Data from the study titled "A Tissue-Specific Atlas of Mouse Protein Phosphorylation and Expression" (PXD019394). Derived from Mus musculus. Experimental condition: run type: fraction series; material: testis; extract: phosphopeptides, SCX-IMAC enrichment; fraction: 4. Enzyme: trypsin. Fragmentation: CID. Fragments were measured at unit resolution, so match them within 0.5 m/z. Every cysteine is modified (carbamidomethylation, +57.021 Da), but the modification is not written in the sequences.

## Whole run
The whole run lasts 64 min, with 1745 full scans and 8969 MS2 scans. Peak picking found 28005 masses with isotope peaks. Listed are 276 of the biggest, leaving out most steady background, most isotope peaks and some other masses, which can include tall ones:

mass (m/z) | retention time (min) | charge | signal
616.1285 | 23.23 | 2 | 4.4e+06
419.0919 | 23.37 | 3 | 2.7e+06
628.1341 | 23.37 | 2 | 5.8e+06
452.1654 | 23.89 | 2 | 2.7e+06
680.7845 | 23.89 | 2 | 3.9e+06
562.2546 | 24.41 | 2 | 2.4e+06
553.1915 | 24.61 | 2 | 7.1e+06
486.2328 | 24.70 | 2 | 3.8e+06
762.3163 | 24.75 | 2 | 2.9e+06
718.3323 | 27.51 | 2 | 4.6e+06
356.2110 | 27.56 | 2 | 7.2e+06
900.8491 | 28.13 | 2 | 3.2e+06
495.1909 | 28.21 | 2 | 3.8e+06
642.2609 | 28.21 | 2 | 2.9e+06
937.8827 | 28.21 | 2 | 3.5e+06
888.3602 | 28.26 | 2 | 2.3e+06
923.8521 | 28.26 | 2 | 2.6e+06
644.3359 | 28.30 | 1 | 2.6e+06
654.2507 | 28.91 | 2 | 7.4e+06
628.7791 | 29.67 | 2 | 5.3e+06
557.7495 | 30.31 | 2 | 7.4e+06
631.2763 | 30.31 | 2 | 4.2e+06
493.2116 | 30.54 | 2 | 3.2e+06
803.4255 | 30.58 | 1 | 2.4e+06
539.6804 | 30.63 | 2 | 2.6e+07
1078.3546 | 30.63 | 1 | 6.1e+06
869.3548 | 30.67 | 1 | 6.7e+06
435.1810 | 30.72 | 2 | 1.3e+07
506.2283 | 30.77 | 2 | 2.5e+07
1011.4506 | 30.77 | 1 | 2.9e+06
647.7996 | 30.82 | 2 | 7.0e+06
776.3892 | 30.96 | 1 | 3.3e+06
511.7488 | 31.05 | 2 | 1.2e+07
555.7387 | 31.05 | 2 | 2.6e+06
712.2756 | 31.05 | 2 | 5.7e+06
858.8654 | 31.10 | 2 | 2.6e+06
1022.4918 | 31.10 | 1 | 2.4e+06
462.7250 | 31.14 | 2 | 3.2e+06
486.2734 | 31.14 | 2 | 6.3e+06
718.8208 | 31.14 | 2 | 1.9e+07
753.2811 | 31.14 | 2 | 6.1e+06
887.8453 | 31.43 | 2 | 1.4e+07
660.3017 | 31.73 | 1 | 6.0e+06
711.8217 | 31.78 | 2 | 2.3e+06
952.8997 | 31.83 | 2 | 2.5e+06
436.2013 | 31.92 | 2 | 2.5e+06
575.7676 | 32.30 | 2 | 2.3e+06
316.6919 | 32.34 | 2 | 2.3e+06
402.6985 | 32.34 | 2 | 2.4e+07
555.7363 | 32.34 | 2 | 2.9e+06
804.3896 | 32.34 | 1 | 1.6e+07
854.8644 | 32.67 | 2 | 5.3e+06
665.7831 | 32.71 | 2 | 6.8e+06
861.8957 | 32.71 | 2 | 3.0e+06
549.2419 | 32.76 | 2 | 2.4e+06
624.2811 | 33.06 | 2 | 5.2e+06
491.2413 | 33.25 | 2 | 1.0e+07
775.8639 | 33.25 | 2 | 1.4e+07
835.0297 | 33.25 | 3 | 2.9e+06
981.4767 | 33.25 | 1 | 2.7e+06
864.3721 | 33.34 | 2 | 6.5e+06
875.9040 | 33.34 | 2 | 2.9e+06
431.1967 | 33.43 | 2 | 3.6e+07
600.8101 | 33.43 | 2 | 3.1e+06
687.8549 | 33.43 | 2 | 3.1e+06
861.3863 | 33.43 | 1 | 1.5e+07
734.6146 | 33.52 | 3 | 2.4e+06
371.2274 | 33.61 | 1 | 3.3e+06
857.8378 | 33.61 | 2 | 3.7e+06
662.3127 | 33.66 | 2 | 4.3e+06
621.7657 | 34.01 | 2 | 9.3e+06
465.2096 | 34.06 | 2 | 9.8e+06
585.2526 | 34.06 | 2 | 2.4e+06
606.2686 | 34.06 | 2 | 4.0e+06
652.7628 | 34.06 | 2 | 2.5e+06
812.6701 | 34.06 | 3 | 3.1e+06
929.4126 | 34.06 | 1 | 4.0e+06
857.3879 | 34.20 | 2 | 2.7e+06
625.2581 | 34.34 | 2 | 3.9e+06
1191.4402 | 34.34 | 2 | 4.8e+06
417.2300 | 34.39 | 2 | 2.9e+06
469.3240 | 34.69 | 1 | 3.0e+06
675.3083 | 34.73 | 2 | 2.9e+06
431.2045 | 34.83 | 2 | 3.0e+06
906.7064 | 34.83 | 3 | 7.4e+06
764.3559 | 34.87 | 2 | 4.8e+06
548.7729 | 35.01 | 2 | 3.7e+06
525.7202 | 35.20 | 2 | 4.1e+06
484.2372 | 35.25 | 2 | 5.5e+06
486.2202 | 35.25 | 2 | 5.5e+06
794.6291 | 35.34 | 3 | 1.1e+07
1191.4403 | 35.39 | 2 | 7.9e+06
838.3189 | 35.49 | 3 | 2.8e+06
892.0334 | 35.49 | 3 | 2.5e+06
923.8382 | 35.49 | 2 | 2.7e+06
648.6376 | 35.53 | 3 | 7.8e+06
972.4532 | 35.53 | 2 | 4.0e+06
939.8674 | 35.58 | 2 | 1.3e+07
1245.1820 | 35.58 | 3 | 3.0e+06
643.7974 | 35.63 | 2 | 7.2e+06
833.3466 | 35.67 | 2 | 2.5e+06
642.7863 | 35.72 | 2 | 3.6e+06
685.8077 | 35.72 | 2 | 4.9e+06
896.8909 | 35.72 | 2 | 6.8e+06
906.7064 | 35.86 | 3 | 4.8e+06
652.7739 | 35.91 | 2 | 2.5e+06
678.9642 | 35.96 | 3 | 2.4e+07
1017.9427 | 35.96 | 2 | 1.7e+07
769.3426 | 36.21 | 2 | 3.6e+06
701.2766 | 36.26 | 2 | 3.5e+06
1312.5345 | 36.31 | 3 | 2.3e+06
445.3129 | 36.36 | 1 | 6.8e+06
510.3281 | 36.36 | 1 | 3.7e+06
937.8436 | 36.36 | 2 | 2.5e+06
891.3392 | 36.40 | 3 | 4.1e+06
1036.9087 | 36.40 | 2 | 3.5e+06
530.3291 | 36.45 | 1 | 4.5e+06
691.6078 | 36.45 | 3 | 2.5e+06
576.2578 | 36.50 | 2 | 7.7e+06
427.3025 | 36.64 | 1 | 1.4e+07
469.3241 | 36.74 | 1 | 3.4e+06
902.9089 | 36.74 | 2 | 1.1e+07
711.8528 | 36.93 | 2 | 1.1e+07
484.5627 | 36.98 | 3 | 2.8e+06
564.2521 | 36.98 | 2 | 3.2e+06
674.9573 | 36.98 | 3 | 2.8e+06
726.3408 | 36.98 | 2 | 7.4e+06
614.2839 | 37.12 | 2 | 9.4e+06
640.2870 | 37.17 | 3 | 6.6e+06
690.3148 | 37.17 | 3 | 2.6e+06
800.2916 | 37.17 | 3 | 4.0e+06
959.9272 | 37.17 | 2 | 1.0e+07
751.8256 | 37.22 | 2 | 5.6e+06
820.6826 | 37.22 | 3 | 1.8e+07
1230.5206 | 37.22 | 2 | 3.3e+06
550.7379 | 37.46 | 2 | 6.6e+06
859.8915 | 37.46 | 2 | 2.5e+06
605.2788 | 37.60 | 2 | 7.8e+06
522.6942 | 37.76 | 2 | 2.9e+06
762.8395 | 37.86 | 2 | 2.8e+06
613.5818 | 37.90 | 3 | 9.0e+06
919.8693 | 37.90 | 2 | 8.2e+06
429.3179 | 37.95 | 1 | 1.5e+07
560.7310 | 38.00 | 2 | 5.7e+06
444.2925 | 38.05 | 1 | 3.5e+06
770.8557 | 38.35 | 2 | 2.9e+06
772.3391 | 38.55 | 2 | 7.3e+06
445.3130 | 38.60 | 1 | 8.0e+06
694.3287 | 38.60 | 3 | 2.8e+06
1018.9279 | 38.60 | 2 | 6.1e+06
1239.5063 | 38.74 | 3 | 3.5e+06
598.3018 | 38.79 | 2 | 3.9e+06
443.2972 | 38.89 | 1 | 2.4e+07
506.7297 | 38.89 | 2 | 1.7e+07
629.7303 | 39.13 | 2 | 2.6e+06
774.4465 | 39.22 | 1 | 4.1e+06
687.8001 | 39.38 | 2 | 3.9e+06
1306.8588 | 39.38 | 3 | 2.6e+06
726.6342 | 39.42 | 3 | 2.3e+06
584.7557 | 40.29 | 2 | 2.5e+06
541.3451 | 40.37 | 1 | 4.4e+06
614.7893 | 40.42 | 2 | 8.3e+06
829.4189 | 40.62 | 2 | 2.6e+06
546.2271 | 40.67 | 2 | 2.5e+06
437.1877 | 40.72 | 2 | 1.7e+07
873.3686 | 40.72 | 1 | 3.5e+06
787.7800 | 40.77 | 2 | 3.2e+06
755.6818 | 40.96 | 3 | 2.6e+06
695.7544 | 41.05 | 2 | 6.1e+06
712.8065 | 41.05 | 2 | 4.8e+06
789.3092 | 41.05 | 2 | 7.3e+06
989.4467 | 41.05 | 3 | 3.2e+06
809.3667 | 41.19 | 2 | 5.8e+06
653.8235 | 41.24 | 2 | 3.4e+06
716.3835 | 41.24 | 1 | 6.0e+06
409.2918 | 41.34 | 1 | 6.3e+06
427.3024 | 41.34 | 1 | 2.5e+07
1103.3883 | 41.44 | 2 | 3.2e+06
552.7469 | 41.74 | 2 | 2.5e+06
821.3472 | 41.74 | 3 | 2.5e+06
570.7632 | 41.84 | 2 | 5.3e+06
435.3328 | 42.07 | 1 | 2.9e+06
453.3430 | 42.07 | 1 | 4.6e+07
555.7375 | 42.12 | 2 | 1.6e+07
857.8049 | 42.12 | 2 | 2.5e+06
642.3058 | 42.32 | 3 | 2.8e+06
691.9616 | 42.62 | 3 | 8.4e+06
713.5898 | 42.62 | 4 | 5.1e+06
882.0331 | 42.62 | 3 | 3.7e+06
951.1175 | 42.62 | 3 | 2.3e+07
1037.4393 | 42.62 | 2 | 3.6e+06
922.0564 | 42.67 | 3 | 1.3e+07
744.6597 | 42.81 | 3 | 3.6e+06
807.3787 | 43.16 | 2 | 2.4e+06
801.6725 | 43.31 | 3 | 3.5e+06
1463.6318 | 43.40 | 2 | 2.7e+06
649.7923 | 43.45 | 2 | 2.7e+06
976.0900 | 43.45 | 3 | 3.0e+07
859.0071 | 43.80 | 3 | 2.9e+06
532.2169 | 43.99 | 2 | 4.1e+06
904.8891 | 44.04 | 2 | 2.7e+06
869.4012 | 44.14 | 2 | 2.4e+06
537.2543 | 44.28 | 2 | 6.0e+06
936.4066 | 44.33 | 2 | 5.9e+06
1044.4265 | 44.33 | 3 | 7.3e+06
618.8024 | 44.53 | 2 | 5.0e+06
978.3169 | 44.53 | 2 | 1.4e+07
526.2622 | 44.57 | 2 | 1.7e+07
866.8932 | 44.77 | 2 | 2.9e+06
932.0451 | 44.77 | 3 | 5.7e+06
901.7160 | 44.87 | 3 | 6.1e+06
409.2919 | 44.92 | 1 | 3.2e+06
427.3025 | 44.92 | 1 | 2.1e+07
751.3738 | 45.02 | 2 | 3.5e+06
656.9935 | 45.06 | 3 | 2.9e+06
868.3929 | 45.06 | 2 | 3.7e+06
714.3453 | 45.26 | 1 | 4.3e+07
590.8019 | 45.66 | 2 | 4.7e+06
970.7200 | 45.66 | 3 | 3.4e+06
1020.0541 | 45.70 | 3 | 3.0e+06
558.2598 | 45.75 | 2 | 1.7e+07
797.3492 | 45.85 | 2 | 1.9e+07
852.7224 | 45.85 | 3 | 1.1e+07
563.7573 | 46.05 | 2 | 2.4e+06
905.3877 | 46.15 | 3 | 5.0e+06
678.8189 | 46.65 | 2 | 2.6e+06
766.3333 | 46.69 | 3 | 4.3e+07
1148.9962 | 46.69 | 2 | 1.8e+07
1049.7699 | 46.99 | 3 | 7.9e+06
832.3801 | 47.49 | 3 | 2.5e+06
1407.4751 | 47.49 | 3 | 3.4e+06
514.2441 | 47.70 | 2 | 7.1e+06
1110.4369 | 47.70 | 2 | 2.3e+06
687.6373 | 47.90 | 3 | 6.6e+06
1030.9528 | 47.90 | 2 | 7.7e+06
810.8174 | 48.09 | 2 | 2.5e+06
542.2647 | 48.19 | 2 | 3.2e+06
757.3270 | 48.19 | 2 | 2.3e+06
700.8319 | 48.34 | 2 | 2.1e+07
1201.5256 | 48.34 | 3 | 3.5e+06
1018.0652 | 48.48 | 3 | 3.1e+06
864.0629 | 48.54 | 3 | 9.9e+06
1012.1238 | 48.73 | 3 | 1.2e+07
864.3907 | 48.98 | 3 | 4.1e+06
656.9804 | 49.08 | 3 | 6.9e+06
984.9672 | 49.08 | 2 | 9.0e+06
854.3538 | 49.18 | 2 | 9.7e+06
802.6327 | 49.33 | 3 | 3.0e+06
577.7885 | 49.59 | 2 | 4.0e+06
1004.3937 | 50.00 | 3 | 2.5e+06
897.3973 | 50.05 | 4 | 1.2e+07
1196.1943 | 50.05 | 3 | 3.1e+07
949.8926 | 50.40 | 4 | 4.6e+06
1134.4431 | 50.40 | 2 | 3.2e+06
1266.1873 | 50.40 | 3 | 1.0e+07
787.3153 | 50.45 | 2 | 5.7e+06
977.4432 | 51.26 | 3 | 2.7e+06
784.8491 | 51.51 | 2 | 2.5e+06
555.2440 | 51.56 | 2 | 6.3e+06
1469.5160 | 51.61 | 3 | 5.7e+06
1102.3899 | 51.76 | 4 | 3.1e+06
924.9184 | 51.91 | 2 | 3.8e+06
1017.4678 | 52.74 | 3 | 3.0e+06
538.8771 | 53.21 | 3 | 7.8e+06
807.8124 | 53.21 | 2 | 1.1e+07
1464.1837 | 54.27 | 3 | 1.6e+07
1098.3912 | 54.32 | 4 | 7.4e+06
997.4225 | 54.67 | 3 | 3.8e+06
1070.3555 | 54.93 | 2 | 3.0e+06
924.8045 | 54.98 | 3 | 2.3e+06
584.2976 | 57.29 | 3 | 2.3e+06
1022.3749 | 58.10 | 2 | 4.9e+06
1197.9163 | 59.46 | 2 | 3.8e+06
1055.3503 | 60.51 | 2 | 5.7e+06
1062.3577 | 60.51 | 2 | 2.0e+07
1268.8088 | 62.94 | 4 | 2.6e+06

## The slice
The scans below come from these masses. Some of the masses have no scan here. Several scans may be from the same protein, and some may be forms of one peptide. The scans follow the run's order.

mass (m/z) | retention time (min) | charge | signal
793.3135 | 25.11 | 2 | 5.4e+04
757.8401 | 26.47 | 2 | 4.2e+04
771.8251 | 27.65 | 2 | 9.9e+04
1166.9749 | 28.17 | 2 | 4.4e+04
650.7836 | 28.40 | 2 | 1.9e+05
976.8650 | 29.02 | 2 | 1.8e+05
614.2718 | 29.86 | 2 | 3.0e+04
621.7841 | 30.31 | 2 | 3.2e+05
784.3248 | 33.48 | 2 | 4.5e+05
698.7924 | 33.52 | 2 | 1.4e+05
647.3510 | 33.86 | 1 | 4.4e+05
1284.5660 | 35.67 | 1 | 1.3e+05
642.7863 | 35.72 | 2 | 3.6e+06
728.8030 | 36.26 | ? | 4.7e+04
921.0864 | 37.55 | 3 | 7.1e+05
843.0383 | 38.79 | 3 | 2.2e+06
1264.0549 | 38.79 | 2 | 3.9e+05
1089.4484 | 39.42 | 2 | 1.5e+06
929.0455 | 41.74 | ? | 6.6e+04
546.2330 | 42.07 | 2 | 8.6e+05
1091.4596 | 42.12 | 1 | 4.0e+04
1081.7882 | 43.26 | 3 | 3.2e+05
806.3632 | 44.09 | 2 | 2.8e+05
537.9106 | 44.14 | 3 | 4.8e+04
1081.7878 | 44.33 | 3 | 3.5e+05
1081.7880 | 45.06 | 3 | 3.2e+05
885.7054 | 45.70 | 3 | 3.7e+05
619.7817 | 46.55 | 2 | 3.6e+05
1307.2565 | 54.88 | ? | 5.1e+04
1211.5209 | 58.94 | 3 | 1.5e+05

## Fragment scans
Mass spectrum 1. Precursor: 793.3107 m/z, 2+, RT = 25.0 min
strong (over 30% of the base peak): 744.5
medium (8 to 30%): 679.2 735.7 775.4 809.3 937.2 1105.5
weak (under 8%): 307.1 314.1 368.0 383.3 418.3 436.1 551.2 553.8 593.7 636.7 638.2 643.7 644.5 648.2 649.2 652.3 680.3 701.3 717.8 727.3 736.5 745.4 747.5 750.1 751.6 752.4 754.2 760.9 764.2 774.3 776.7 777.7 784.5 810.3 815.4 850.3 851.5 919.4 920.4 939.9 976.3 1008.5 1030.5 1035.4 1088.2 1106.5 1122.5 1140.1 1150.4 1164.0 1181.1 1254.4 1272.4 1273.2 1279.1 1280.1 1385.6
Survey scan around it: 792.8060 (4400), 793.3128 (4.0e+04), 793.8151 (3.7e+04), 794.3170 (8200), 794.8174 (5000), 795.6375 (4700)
Sequences that fit:
1) ALES[Phospho]PAQGNSDECK	confident
Annotated peaks: 307.1: y2, 383.3: b4-H3PO4, 636.7: y11++, 638.2: y5, 649.2: b6, 652.3: y12-H3PO4++, 679.2: b7-H3PO4, 680.3: b7-H3PO4 isotope, 701.3: y12++, 744.5: precursor-H3PO4++, 809.3: y7, 810.3: y7 isotope, 850.3: b9-H3PO4, 851.5: b9-H3PO4 isotope, 919.4: y8-H2O, 937.2: y8, 1008.5: y9, 1035.4: b10, 1105.5: y10, 1106.5: y10 isotope, 1150.4: b11, 1254.4: y11-H2O, 1272.4: y11, 1273.2: y11 isotope

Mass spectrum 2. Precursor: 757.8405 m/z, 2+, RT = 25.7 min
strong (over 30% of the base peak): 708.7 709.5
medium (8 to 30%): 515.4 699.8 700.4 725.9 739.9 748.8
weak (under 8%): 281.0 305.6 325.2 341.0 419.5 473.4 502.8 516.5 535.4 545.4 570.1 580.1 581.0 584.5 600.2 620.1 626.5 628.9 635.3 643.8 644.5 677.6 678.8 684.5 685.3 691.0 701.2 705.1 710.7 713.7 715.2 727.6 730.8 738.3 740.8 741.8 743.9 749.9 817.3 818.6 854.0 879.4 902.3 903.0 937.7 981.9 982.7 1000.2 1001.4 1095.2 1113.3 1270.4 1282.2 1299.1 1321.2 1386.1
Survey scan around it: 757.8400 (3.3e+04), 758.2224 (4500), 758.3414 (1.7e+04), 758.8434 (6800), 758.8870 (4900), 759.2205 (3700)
Sequences that fit:
1) [Acetyl]-SES[Phospho]GSKSSQPLASK	probable
2) [Acetyl]-SESGS[Phospho]KSSQPLASK	unlikely
The fragments leave the site open.
Annotated peaks under the best match: 305.6: y3, 473.4: y9++, 515.4: y5, 516.5: y5 isotope, 580.1: y12-H3PO4++, 628.9: y12++, 643.8: y6, 708.7: precursor-H3PO4++, 748.8: precursor-H2O++

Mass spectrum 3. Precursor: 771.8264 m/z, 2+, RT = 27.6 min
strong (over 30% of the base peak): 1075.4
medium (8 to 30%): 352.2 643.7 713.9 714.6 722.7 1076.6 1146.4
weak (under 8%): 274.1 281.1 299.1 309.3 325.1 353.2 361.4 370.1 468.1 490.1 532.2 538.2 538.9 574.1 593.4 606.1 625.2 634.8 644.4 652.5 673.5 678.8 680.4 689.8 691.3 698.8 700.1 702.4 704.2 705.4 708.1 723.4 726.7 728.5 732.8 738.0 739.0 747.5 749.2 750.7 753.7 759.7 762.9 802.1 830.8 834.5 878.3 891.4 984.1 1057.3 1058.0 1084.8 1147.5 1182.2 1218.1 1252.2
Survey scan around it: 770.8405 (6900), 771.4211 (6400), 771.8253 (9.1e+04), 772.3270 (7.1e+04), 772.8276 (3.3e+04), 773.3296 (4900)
Sequences that fit:
1) AS[Phospho]SAAPSGSGEAESVR	possible
2) ASS[Phospho]AAPSGSGEAESVR	possible
The fragments leave the site open.
Annotated peaks under the best match: 299.1: b4-H3PO4, 361.4: y3, 370.1: b5-H3PO4, 468.1: b5, 538.2: y11++, 643.7: y14-H2O++, 691.3: b8-H2O, 722.7: precursor-H3PO4++, 747.5: y7, 762.9: precursor-H2O++, 891.4: y9, 1057.3: y11-H2O, 1075.4: y11, 1076.6: y11 isotope, 1146.4: y12, 1147.5: y12 isotope

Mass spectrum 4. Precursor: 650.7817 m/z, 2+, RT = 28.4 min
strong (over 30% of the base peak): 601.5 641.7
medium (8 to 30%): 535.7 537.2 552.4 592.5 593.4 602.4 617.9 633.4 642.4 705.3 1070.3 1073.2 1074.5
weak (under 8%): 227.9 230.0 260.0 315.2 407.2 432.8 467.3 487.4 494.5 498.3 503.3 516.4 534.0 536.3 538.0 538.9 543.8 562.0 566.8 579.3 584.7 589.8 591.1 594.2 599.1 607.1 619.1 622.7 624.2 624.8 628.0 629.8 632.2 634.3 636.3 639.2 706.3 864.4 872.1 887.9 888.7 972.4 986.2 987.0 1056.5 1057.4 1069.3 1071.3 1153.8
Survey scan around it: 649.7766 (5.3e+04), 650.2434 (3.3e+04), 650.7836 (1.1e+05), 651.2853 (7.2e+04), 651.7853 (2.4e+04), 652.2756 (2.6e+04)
Sequences that fit:
1) NLSNS[Phospho]PNSM[Oxidation]IK	confident
Annotated peaks: 227.9: b2, 260.0: y2, 315.2: b3, 407.2: y3, 537.2: y9++, 591.1: y5-NH3, 593.4: y10++, 601.5: precursor-H3PO4++, 641.7: precursor-H2O++, 705.3: y6, 706.3: y6 isotope, 872.1: y7, 986.2: y8, 987.0: y8 isotope, 1073.2: y9

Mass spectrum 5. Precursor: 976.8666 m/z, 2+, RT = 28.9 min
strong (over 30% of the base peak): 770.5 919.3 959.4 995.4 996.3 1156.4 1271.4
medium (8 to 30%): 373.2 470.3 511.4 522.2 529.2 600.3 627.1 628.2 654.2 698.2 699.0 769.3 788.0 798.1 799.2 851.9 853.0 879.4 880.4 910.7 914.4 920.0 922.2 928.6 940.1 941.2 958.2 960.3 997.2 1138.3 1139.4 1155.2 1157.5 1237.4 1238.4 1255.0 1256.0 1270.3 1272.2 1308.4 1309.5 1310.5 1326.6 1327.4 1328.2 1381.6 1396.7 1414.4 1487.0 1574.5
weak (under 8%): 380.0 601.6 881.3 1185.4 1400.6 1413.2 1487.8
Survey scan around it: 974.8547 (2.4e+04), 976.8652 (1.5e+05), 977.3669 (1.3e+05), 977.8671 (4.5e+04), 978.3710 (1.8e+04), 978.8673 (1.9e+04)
Sequences that fit:
1) SYESSEDCPEAASS[Phospho]PTR	probable
2) SYESSEDCPEAASSPT[Phospho]R	unlikely
The fragments leave the site open.
Annotated peaks under the best match: 373.2: y3, 380.0: b3, 522.2: y4-H2O, 529.2: y5-H3PO4 or y10-H3PO4++, 600.3: y6-H3PO4, 627.1: y5, 698.2: y6, 769.3: y7, 798.1: b7, 799.2: b7 isotope, 851.9: y15++, 940.1: b8-H2O, 958.2: b8, 995.4: y9, 1138.3: y10-NH3, 1237.4: b11-H2O, 1270.3: y11, 1308.4: b12-H2O, 1413.2: b13

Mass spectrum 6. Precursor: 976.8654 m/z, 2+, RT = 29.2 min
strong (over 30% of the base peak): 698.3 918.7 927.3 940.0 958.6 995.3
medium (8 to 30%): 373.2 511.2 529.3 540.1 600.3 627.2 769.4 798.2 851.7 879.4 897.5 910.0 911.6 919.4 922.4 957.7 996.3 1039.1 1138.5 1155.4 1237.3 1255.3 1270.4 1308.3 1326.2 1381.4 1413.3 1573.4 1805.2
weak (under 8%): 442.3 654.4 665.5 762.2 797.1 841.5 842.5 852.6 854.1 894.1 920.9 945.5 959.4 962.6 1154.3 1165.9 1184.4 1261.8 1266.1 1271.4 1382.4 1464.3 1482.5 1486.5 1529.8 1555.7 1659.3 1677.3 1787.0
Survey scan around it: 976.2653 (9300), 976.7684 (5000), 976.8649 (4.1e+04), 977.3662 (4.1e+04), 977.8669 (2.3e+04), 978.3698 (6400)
The same precursor as scan 5 and at about the same time. Recurring here: scan 5's b13, y3, y5, y6, y7, y9, y11 and y15++.
Sequences that fit:
1) SYESSEDCPEAASS[Phospho]PTR	probable
Annotated peaks: 373.2: y3, 442.3: y4-H3PO4, 529.3: y5-H3PO4, 540.1: y4, 600.3: y6-H3PO4, 627.2: y5, 698.3: y6, 769.4: y7, 798.2: b7, 851.7: y15++, 897.5: y9-H3PO4, 958.6: b8, 959.4: b8 isotope, 995.3: y9, 996.3: y9 isotope, 1138.5: y10-NH3, 1155.4: y10, 1184.4: b10, 1237.3: b11-H2O, 1255.3: b11, 1270.4: y11, 1271.4: y11 isotope, 1308.3: b12-H2O, 1326.2: b12, 1381.4: y12-H2O, 1413.3: b13, 1482.5: b14-H3PO4, 1486.5: y13, 1573.4: y14, 1659.3: b15-H2O, 1677.3: b15

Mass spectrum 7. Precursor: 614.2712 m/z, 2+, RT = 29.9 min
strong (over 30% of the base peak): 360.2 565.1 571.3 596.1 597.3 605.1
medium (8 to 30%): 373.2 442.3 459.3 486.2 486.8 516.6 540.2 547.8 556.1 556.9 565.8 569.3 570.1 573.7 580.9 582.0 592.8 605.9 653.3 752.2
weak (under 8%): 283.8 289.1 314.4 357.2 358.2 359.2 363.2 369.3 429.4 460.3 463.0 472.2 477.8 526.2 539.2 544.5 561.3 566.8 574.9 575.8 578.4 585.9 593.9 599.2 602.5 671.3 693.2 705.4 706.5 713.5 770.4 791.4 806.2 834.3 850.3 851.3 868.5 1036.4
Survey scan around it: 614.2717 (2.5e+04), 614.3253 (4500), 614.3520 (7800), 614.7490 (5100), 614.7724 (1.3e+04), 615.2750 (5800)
Sequences that fit:
1) ASS[Phospho]NESLVANR	possible
2) ASSNES[Phospho]LVANR	unlikely
3) AS[Phospho]SNESLVANR	unlikely
The fragments leave the site open.
Annotated peaks under the best match: 289.1: y2, 360.2: y3, 442.3: y4-NH3, 459.3: y4, 460.3: y4 isotope, 565.1: precursor-H3PO4++, 569.3: b5, 605.1: precursor-H2O++, 671.3: b7-H3PO4, 752.2: b7-NH3, 850.3: b8-H2O, 868.5: b8, 1036.4: b10-NH3

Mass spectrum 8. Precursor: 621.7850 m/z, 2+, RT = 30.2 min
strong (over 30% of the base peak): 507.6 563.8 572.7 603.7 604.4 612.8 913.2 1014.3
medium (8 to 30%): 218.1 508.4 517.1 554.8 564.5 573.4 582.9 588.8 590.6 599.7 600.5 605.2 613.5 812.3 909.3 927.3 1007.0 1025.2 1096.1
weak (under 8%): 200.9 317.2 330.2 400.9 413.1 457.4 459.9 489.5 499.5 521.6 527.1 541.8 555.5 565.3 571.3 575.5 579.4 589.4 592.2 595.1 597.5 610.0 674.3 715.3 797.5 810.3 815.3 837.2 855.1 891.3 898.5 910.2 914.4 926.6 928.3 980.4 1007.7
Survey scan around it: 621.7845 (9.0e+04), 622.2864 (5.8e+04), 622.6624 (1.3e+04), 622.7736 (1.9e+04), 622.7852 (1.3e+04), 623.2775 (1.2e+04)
Sequences that fit:
1) DLTTS[Phospho]QEAVAK	probable
2) DLTT[Phospho]SQEAVAK	unlikely
The fragments leave the site open.
Annotated peaks under the best match: 218.1: y2, 317.2: y3, 413.1: b4-H2O, 507.6: y9++, 517.1: y5, 572.7: precursor-H3PO4++, 612.8: precursor-H2O++, 812.3: y7, 815.3: y8-H3PO4, 837.2: b7-H2O, 855.1: b7, 913.2: y8, 927.3: b9-H3PO4, 928.3: b9-H3PO4 isotope, 1014.3: y9, 1025.2: b9

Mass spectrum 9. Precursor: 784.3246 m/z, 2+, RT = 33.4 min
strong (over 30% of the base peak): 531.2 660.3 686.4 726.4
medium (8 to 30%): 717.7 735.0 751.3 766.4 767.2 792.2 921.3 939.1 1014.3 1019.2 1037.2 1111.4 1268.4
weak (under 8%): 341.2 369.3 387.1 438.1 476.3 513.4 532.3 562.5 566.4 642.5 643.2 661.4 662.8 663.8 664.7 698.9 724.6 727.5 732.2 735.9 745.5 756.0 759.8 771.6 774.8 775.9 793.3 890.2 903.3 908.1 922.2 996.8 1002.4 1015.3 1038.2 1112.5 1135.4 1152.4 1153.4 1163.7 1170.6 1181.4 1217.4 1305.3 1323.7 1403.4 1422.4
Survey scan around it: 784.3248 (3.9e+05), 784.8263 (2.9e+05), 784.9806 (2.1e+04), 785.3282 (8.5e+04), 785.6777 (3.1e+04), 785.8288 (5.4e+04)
Sequences that fit:
1) GGGQSS[Phospho]PQEEPTWK	confident
Annotated peaks: 387.1: b5, 531.2: y4, 532.3: y4 isotope, 660.3: y5, 661.4: y5 isotope, 735.0: precursor-H3PO4++, 890.2: b9-H2O, 908.1: b9, 1014.3: y8, 1015.3: y8 isotope, 1019.2: b10-H2O, 1037.2: b10, 1038.2: b10 isotope, 1181.4: y9, 1217.4: b12-H2O, 1268.4: y10, 1403.4: b13-H2O

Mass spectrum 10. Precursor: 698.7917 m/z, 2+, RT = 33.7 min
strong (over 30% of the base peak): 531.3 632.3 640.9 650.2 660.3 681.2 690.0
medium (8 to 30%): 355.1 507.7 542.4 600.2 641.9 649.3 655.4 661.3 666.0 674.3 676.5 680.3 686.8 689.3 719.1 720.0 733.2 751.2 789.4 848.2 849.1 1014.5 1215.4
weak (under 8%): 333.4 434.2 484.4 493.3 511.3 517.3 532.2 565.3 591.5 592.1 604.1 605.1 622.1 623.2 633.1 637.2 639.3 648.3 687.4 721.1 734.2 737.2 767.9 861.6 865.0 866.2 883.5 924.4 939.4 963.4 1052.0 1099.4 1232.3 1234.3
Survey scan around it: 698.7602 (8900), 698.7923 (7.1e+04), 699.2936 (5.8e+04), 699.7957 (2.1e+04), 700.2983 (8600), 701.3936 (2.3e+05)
Relative to scan 9, the neutral mass is about 171.07 Da lighter. The peaks in common include that scan's y4, y5 and y8. Moved by the same mass: that scan's b9 to 737.2 (b6 here), b10 to 866.2 (b7 here).
Sequences that fit:
1) QSS[Phospho]PQEEPTWK	probable
2) QS[Phospho]SPQEEPTWK	unlikely
The fragments leave the site open.
Annotated peaks under the best match: 355.1: a3, 434.2: y3, 507.7: y8++, 531.3: y4, 532.2: y4 isotope, 542.4: y9-H3PO4++, 639.3: b6-H3PO4, 650.2: precursor-H3PO4++, 660.3: y5, 661.3: y5 isotope, 690.0: precursor-H2O++, 737.2: b6, 789.4: y6, 848.2: b7-H2O, 866.2: b7, 963.4: b8, 1014.5: y8, 1232.3: b10-H2O

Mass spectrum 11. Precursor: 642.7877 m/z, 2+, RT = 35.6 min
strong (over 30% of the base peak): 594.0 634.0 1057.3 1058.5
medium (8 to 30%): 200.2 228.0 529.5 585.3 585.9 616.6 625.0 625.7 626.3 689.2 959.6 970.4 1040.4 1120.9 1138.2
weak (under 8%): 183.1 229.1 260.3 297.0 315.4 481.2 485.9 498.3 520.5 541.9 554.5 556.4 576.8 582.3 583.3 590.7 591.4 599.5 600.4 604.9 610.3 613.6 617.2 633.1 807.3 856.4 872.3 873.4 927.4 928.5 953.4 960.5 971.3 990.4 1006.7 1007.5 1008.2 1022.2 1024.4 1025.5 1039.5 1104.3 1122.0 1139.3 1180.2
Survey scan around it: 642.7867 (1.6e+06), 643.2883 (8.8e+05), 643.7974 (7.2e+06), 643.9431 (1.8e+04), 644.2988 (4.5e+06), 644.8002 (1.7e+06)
Compared with scan 4, this peptide measures about 15.99 Da lighter. The peaks in common include scan 4's b2. Moved by the same mass, divided by the ion's charge: that scan's y6 to 689.2, y7 to 856.4, y8 to 970.4, y9 to 1057.3, y9++ to 529.5.
Sequences that fit:
1) NLSNS[Phospho]PNSMIK	confident
Annotated peaks: 200.2: a2, 228.0: b2, 297.0: b3-H2O, 529.5: y9++, 585.9: y10++, 594.0: precursor-H3PO4++, 634.0: precursor-H2O++, 689.2: y6, 807.3: b7, 856.4: y7, 872.3: y8-H3PO4, 927.4: b9-H3PO4, 928.5: b9-H3PO4 isotope, 970.4: y8, 971.3: y8 isotope, 1008.2: b9-NH3, 1040.4: b10-H3PO4, 1057.3: y9, 1058.5: y9 isotope

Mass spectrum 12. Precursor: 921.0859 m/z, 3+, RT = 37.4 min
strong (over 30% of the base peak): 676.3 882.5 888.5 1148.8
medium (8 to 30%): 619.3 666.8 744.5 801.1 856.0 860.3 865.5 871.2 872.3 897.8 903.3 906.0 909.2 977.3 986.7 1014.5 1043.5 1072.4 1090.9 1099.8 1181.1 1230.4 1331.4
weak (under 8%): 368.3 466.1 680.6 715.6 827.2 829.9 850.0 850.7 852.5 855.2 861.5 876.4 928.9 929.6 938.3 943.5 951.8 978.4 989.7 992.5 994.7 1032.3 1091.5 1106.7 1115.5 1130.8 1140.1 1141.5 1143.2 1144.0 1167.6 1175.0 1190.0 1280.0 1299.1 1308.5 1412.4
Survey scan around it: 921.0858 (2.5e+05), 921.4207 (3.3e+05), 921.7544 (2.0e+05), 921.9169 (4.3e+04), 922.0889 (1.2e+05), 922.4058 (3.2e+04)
Sequences that fit:
1) ANVT[Phospho]PQSS[Phospho]SELRPTTTAALGSGQEAK	likely
2) ANVTPQS[Phospho]S[Phospho]SELRPTTTAALGSGQEAK	unlikely
3) ANVT[Phospho]PQS[Phospho]SSELRPTTTAALGSGQEAK	unlikely
4) ANVT[Phospho]PQSSS[Phospho]ELRPTTTAALGSGQEAK	unlikely
The fragments leave the site open.
Annotated peaks under the best match: 466.1: b4, 619.3: y6, 666.8: b12-H3PO4++ or y14++, 676.3: y7, 744.5: y15++, 801.1: y16++, 860.3: y9, 861.5: y9 isotope, 865.5: y17++ or b15++, 888.5: precursor-H3PO4+++, 909.2: y18++, 943.5: y19-H3PO4++, 986.7: b18++, 992.5: y19++, 994.7: b19-H3PO4++, 1014.5: y11-H2O, 1043.5: b19++, 1072.4: b20++, 1090.9: y21-H2O++, 1099.8: y21++ or y22-H3PO4++, 1143.2: b10-H2O, 1148.8: y22++, 1190.0: y23-H3PO4++, 1230.4: y23-NH3++ or y23-H2O++, 1331.4: y14

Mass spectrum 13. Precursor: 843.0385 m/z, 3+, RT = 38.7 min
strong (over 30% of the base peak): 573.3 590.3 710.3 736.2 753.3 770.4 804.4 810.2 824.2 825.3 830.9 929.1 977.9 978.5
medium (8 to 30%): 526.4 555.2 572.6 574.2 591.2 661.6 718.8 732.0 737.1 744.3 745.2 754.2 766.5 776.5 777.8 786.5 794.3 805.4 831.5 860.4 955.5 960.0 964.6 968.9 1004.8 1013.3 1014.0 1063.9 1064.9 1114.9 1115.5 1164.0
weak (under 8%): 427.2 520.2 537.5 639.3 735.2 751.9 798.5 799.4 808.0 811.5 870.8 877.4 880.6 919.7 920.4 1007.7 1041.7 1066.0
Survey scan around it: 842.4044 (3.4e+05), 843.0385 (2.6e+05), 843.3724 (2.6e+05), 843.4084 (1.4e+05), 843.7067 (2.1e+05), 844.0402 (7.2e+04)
Sequences that fit:
1) LSSLTAPVGEKS[Phospho]PDSTS[Phospho]PSYSTR	probable
Annotated peaks: 526.4: y4, 555.2: b6-H2O, 573.3: b6, 574.2: b6 isotope, 590.3: y11-H3PO4++, 639.3: y11++, 710.3: y6, 732.0: b14++, 766.5: b15-H2O++, 776.5: y21+++, 798.5: a9, 810.2: precursor-H3PO4+++, 830.9: y15-H3PO4++, 860.4: b17-H3PO4++ or y7-NH3, 870.8: y15-H2O++, 877.4: y7, 920.4: y16-H2O++, 929.1: y17-H3PO4++ or y16++, 955.5: b10, 964.6: y18-H3PO4++, 977.9: y17++, 978.5: y8, 1013.3: y18++, 1063.9: y19++, 1164.0: y21++

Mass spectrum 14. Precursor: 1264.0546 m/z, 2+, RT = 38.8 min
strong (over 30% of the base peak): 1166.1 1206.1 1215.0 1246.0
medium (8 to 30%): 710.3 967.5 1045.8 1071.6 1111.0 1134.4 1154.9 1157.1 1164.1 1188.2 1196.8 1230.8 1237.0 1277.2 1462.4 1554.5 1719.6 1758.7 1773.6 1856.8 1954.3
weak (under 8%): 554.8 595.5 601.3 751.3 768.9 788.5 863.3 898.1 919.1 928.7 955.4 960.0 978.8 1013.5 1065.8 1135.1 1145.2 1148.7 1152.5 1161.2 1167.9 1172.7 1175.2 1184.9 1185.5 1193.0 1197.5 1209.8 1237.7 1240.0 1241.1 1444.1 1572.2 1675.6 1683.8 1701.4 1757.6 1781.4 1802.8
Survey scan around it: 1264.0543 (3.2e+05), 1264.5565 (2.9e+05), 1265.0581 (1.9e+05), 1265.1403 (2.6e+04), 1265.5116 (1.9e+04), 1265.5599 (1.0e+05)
Same neutral mass as scan 13, in a different charge state and at about the same time. Shared peaks include scan 13's b10, y6, y18++ and y21++.
Sequences that fit:
1) LSSLTAPVGEKS[Phospho]PDSTS[Phospho]PSYSTR	likely
2) LSSLTAPVGEKS[Phospho]PDS[Phospho]TSPSYSTR	unlikely
3) LSSLTAPVGEKS[Phospho]PDST[Phospho]SPSYSTR	unlikely
The fragments leave the site open.
Annotated peaks under the best match: 710.3: y6, 751.3: b8-H2O, 928.7: y17-H3PO4++, 955.4: b10, 960.0: y8-H2O, 1013.5: y18++, 1071.6: y20-H3PO4++, 1152.5: b12-H3PO4, 1154.9: y21-H2O++, 1164.1: y21++, 1215.0: precursor-H3PO4++, 1277.2: y11, 1462.4: b14, 1554.5: y13-H2O, 1572.2: y13, 1701.4: y14, 1719.6: b17-H3PO4, 1758.7: y15, 1856.8: y17-H3PO4, 1954.3: y17

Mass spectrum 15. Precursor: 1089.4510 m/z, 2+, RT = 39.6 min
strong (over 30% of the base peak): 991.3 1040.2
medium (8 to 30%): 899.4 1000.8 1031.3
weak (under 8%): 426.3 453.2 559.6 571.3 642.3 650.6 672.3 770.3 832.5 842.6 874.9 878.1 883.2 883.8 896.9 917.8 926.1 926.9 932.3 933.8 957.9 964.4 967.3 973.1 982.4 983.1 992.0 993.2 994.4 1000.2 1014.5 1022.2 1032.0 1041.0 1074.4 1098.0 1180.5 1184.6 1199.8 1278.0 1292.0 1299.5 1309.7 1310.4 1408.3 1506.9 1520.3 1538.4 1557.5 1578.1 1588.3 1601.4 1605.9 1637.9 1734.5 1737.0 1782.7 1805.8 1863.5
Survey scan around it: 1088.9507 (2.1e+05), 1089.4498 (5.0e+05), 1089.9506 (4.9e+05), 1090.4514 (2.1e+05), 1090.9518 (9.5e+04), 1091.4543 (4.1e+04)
Sequences that fit:
1) GSAEGS[Phospho]S[Phospho]DEEGKLVIDEPAK	possible
2) GS[Phospho]AEGSS[Phospho]DEEGKLVIDEPAK	unlikely
3) GS[Phospho]AEGS[Phospho]SDEEGKLVIDEPAK	unlikely
The fragments leave the site open.
Annotated peaks under the best match: 426.3: y4-H2O, 672.3: y6, 1040.2: precursor-H3PO4++, 1734.5: b16, 1863.5: b17

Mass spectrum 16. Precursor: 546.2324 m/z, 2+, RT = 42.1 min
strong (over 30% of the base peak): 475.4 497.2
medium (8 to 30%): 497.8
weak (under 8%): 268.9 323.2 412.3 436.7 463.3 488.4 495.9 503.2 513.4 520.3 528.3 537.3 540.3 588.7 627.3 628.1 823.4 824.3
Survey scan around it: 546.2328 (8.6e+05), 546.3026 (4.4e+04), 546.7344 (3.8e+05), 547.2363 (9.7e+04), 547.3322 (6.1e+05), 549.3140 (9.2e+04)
Sequences that fit:
1) TS[Phospho]PVSFMSR	probable
Annotated peaks: 412.3: y7++, 497.2: precursor-H3PO4++, 537.3: precursor-H2O++, 627.3: y5, 628.1: y5 isotope, 823.4: y7, 824.3: y7 isotope

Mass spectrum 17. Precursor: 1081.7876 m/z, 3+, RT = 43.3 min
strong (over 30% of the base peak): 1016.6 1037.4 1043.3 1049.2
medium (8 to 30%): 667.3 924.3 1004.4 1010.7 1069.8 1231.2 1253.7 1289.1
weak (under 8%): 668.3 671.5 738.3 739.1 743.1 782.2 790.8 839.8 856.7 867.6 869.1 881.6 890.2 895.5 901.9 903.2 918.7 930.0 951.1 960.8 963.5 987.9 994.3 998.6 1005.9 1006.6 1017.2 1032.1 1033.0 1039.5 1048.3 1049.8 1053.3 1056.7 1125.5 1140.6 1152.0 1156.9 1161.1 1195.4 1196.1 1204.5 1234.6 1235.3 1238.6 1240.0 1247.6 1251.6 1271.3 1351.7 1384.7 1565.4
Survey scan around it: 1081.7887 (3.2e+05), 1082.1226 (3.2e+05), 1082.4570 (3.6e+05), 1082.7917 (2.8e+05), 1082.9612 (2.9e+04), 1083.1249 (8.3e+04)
Sequences that fit:
1) [Acetyl]-ASSSS[Phospho]PERGLEALRDT[Phospho]DESEGEAPGPSGPR	unlikely
2) [Acetyl]-AS[Phospho]SSSPERGLEALRDT[Phospho]DESEGEAPGPSGPR	unlikely
3) [Acetyl]-ASS[Phospho]SSPERGLEALRDT[Phospho]DESEGEAPGPSGPR	unlikely
4) [Acetyl]-ASSSS[Phospho]PERGLEALRDTDES[Phospho]EGEAPGPSGPR	unlikely
The fragments leave the site open.
Annotated peaks under the best match: 667.3: y7, 668.3: y7 isotope, 738.3: y8, 839.8: b15++, 867.6: y9, 881.6: b16-H3PO4++, 924.3: b8 or y10, 987.9: b17++, 1010.7: y19++, 1043.3: b18-H2O++, 1049.2: precursor-H3PO4+++, 1125.5: b11-H3PO4, 1140.6: y12, 1204.5: b22-H3PO4++, 1238.6: y23++, 1240.0: b23-H3PO4++, 1251.6: y13-H2O, 1253.7: b22++, 1289.1: b23++, 1351.7: y25++

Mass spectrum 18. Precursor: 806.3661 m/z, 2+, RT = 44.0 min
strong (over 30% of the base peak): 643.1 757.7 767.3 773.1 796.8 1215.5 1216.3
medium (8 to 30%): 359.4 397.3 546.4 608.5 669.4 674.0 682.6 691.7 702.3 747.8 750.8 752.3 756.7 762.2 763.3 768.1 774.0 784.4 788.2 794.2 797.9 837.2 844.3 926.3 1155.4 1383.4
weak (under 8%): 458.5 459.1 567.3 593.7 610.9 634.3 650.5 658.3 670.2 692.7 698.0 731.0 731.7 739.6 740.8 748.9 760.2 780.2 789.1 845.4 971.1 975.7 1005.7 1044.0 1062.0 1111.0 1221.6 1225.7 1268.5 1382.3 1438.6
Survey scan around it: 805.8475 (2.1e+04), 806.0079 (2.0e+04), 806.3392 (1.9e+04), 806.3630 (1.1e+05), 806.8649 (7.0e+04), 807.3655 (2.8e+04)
Sequences that fit:
1) TQS[Phospho]PGGCSVEAVLAR	confident
Annotated peaks: 359.4: y3, 397.3: b3, 458.5: y4, 608.5: b6 or y12++, 643.1: y13-H3PO4++, 739.6: y7-H2O, 757.7: precursor-H3PO4++, 1155.4: b12-H3PO4, 1215.5: y12, 1225.7: a12

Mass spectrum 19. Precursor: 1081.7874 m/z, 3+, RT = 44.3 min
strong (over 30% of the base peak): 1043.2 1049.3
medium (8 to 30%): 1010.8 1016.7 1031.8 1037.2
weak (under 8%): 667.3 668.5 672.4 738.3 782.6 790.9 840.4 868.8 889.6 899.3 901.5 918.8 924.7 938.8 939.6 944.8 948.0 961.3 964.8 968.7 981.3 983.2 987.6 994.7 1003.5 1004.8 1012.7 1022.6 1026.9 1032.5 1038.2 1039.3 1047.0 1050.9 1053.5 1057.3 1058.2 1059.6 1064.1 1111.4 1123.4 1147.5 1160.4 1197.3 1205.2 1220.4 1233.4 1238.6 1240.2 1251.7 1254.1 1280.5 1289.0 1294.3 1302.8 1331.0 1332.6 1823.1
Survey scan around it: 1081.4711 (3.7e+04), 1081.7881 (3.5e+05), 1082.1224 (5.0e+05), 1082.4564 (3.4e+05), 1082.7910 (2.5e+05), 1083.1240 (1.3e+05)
Sequences that fit:
1) [Acetyl]-ASSSS[Phospho]PERGLEALRDTDES[Phospho]EGEAPGPSGPR	unlikely
2) [Acetyl]-AS[Phospho]SSSPERGLEALRDTDES[Phospho]EGEAPGPSGPR	unlikely
3) [Acetyl]-ASS[Phospho]SSPERGLEALRDTDES[Phospho]EGEAPGPSGPR	unlikely
4) [Acetyl]-ASSS[Phospho]SPERGLEALRDTDES[Phospho]EGEAPGPSGPR	unlikely
The fragments leave the site open.
Annotated peaks under the best match: 667.3: y7, 738.3: y8, 790.9: b15-H3PO4++, 899.3: b17-H3PO4++, 948.0: b17++, 1010.8: y19++, 1012.7: b18++, 1047.0: b19-H3PO4++, 1049.3: precursor-H3PO4+++, 1238.6: y23++, 1240.2: b23-H3PO4++, 1251.7: y13-H3PO4, 1302.8: y25-H3PO4++

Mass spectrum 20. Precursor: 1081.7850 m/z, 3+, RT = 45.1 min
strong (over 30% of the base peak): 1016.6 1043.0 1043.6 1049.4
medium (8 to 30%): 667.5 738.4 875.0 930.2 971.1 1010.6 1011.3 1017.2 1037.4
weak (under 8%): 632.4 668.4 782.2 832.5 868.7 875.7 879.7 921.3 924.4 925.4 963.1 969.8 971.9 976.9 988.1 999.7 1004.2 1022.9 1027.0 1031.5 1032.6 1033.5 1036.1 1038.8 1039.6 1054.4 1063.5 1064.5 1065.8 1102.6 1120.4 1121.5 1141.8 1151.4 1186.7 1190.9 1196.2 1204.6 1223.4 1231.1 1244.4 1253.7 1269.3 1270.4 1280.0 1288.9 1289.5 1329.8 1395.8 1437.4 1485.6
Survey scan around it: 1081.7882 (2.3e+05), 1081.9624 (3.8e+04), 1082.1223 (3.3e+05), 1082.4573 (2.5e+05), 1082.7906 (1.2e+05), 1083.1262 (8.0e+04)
Sequences that fit:
1) [Acetyl]-AS[Phospho]SSS[Phospho]PERGLEALRDTDESEGEAPGPSGPR	unlikely
2) [Acetyl]-ASSS[Phospho]S[Phospho]PERGLEALRDTDESEGEAPGPSGPR	unlikely
3) [Acetyl]-ASS[Phospho]SS[Phospho]PERGLEALRDTDESEGEAPGPSGPR	unlikely
4) [Acetyl]-ASS[Phospho]S[Phospho]SPERGLEALRDTDESEGEAPGPSGPR	unlikely
The fragments leave the site open.
Annotated peaks under the best match: 667.5: y7, 668.4: y7 isotope, 738.4: y8, 875.0: y25+++, 924.4: y10, 930.2: b16++, 971.1: y19++, 1004.2: b8, 1043.6: b18-H2O++, 1049.4: precursor-H3PO4+++, 1204.6: b22-H3PO4++, 1485.6: y15

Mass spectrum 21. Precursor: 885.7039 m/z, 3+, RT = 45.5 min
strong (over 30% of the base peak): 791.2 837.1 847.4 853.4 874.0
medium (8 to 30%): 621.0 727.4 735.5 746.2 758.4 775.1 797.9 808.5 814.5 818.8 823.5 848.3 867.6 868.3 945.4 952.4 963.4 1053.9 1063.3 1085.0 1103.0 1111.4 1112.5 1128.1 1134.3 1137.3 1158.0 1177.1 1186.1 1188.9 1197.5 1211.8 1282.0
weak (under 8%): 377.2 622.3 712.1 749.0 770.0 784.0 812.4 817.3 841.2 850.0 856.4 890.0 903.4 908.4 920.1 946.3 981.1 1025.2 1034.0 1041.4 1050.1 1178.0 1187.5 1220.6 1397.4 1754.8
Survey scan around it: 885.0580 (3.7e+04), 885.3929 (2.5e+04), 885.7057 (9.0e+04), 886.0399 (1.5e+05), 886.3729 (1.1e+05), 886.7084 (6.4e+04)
Sequences that fit:
1) TNSMSSSGLGS[Phospho]PNRSS[Phospho]PSIICMPK	likely
2) TNSMSSSGLGS[Phospho]PNRS[Phospho]SPSIICMPK	unlikely
3) TNSMSSSGLGSPNRS[Phospho]S[Phospho]PSIICMPK	unlikely
The fragments leave the site open.
Annotated peaks under the best match: 735.5: y12++, 784.0: y13++, 853.4: precursor-H3PO4+++, 867.6: y14++, 903.4: y16-H3PO4++, 945.4: y8, 946.3: y8 isotope, 952.4: y16++, 981.1: y17++, 1111.4: y20++, 1128.1: y21-H3PO4++, 1177.1: y21++, 1186.1: b12, 1197.5: b22-H2O++, 1220.6: y22++

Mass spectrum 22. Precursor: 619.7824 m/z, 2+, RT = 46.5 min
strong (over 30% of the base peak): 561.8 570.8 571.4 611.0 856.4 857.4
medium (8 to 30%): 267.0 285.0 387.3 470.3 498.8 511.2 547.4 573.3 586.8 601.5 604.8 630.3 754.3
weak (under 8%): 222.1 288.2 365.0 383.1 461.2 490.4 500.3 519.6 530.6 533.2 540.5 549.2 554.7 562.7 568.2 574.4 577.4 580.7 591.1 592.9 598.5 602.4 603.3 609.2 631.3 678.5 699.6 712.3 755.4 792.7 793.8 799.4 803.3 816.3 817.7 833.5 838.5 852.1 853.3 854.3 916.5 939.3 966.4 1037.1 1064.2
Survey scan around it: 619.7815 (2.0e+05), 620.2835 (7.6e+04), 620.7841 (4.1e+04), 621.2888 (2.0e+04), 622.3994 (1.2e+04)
Sequences that fit:
1) GSGT[Phospho]PEGWVLR	confident
Annotated peaks: 285.0: b4-H3PO4, 288.2: y2, 365.0: b4-H2O, 383.1: b4, 387.3: y3, 470.3: y8-H3PO4++, 498.8: y9-H3PO4++, 511.2: b6-H3PO4, 568.2: b7-H3PO4, 570.8: precursor-H3PO4++, 573.3: y4, 574.4: y4 isotope, 609.2: b6, 611.0: precursor-H2O++, 630.3: y5, 631.3: y5 isotope, 754.3: b8-H3PO4, 755.4: b8-H3PO4 isotope, 838.5: y7-H2O, 853.3: b9-H3PO4, 856.4: y7, 857.4: y7 isotope, 966.4: b10-H3PO4

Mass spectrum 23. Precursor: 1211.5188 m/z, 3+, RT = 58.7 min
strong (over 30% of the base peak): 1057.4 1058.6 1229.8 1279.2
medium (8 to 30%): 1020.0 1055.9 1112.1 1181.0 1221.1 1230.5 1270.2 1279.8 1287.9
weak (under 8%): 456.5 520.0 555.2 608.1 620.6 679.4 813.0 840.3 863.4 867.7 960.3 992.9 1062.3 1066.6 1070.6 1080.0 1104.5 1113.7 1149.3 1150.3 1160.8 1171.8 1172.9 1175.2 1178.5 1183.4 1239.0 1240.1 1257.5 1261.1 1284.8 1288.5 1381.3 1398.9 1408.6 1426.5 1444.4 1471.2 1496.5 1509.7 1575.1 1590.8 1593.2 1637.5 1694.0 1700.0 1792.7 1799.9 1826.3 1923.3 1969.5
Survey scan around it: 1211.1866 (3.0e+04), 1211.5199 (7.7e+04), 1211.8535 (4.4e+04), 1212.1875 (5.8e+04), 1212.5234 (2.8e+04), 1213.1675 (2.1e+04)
Sequences that fit:
1) KVS[Phospho]GPDSSLDSSWS[Phospho]PTYSVMFGVPPGPTNEMSK at M+1	unlikely
2) KVSGPDS[Phospho]SLDSSWS[Phospho]PTYSVMFGVPPGPTNEMSK at M+1	unlikely
3) KVSGPDSS[Phospho]LDSSWS[Phospho]PTYSVMFGVPPGPTNEMSK at M+1	unlikely
4) KVSGPDSSLDS[Phospho]SWS[Phospho]PTYSVMFGVPPGPTNEMSK at M+1	unlikely
The fragments leave the site open.
Annotated peaks under the best match: 608.1: y5, 863.4: y8, 960.3: y9, 1020.0: y19++, 1057.4: y10, 1058.6: y10 isotope, 1160.8: b21-H3PO4++, 1229.8: b22-H2O++ or b22-NH3++, 1239.0: b23-H3PO4++, 1279.2: b23-H2O++, 1279.8: b23-NH3++, 1287.9: b23++ or b24-H3PO4++, 1408.6: b13-H2O, 1426.5: b13

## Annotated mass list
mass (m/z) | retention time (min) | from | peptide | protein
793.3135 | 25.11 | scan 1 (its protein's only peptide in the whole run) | ALES[Phospho]PAQGNSDECK | Nup50l (rests on one peptide)
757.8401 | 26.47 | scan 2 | [Acetyl]-SES[Phospho]GSKSSQPLASK (site uncertain) | Hmga1
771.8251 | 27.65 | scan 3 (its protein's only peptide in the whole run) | AS[Phospho]SAAPSGSGEAESVR (site uncertain) | Pank2 (rests on one peptide)
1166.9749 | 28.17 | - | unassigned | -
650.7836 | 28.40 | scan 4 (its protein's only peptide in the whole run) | NLSNS[Phospho]PNSM[Oxidation]IK | Atf7ip2 (rests on one peptide)
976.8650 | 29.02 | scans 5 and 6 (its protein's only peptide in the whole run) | SYESSEDCPEAASS[Phospho]PTR | Alkbh5 (rests on one peptide)
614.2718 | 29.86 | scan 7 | ASS[Phospho]NESLVANR (site uncertain) | Tmpo
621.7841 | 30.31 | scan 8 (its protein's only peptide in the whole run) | DLTTS[Phospho]QEAVAK (site uncertain) | Tbc1d31 (rests on one peptide)
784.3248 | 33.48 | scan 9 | GGGQSS[Phospho]PQEEPTWK | Cwc22
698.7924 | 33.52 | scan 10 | QSS[Phospho]PQEEPTWK (site uncertain) | Cwc22
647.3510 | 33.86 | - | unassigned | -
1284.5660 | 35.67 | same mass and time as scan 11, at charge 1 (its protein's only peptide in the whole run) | NLSNS[Phospho]PNSMIK | Atf7ip2 (rests on one peptide)
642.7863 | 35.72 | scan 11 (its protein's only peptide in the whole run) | NLSNS[Phospho]PNSMIK | Atf7ip2 (rests on one peptide)
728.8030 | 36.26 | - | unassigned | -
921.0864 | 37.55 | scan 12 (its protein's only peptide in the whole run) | ANVT[Phospho]PQSS[Phospho]SELRPTTTAALGSGQEAK (site uncertain) | Plcb4 (rests on one peptide)
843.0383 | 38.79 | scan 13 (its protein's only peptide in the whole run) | LSSLTAPVGEKS[Phospho]PDSTS[Phospho]PSYSTR | Trappc12 (rests on one peptide)
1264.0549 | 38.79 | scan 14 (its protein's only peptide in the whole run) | LSSLTAPVGEKS[Phospho]PDSTS[Phospho]PSYSTR (site uncertain) | Trappc12 (rests on one peptide)
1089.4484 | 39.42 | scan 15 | GSAEGS[Phospho]S[Phospho]DEEGKLVIDEPAK (site uncertain) | Hdgf
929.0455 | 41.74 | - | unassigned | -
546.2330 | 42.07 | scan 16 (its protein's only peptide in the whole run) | TS[Phospho]PVSFMSR | Sptb (rests on one peptide)
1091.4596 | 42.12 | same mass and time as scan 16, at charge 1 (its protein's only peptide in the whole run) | TS[Phospho]PVSFMSR | Sptb (rests on one peptide)
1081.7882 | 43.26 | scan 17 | [Acetyl]-ASSSS[Phospho]PERGLEALRDT[Phospho]DESEGEAPGPSGPR (only a guess) | Ezhip, if the peptide is right
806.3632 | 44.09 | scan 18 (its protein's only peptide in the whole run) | TQS[Phospho]PGGCSVEAVLAR | Hexim2 (rests on one peptide)
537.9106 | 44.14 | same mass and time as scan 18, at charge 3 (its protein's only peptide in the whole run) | TQS[Phospho]PGGCSVEAVLAR | Hexim2 (rests on one peptide)
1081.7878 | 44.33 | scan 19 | [Acetyl]-ASSSS[Phospho]PERGLEALRDTDES[Phospho]EGEAPGPSGPR (only a guess) | Ezhip, if the peptide is right
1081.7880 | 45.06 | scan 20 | [Acetyl]-AS[Phospho]SSS[Phospho]PERGLEALRDTDESEGEAPGPSGPR (only a guess) | Ezhip, if the peptide is right
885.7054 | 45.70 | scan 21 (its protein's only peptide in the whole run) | TNSMSSSGLGS[Phospho]PNRSS[Phospho]PSIICMPK (site uncertain) | Cnot2 (rests on one peptide)
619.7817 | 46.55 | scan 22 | GSGT[Phospho]PEGWVLR | Ezhip
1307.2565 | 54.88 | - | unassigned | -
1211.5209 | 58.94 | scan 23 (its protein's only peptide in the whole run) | KVS[Phospho]GPDSSLDSSWS[Phospho]PTYSVMFGVPPGPTNEMSK at M+1 (only a guess) | Uba1y, if the peptide is right (rests on one peptide)

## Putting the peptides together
- Scans 9 and 10: 2 peptides of Pre-mRNA-splicing factor CWC22 homolog (Cwc22, Q8C5N3). These scans cover residues 101-114 of its 908 residues.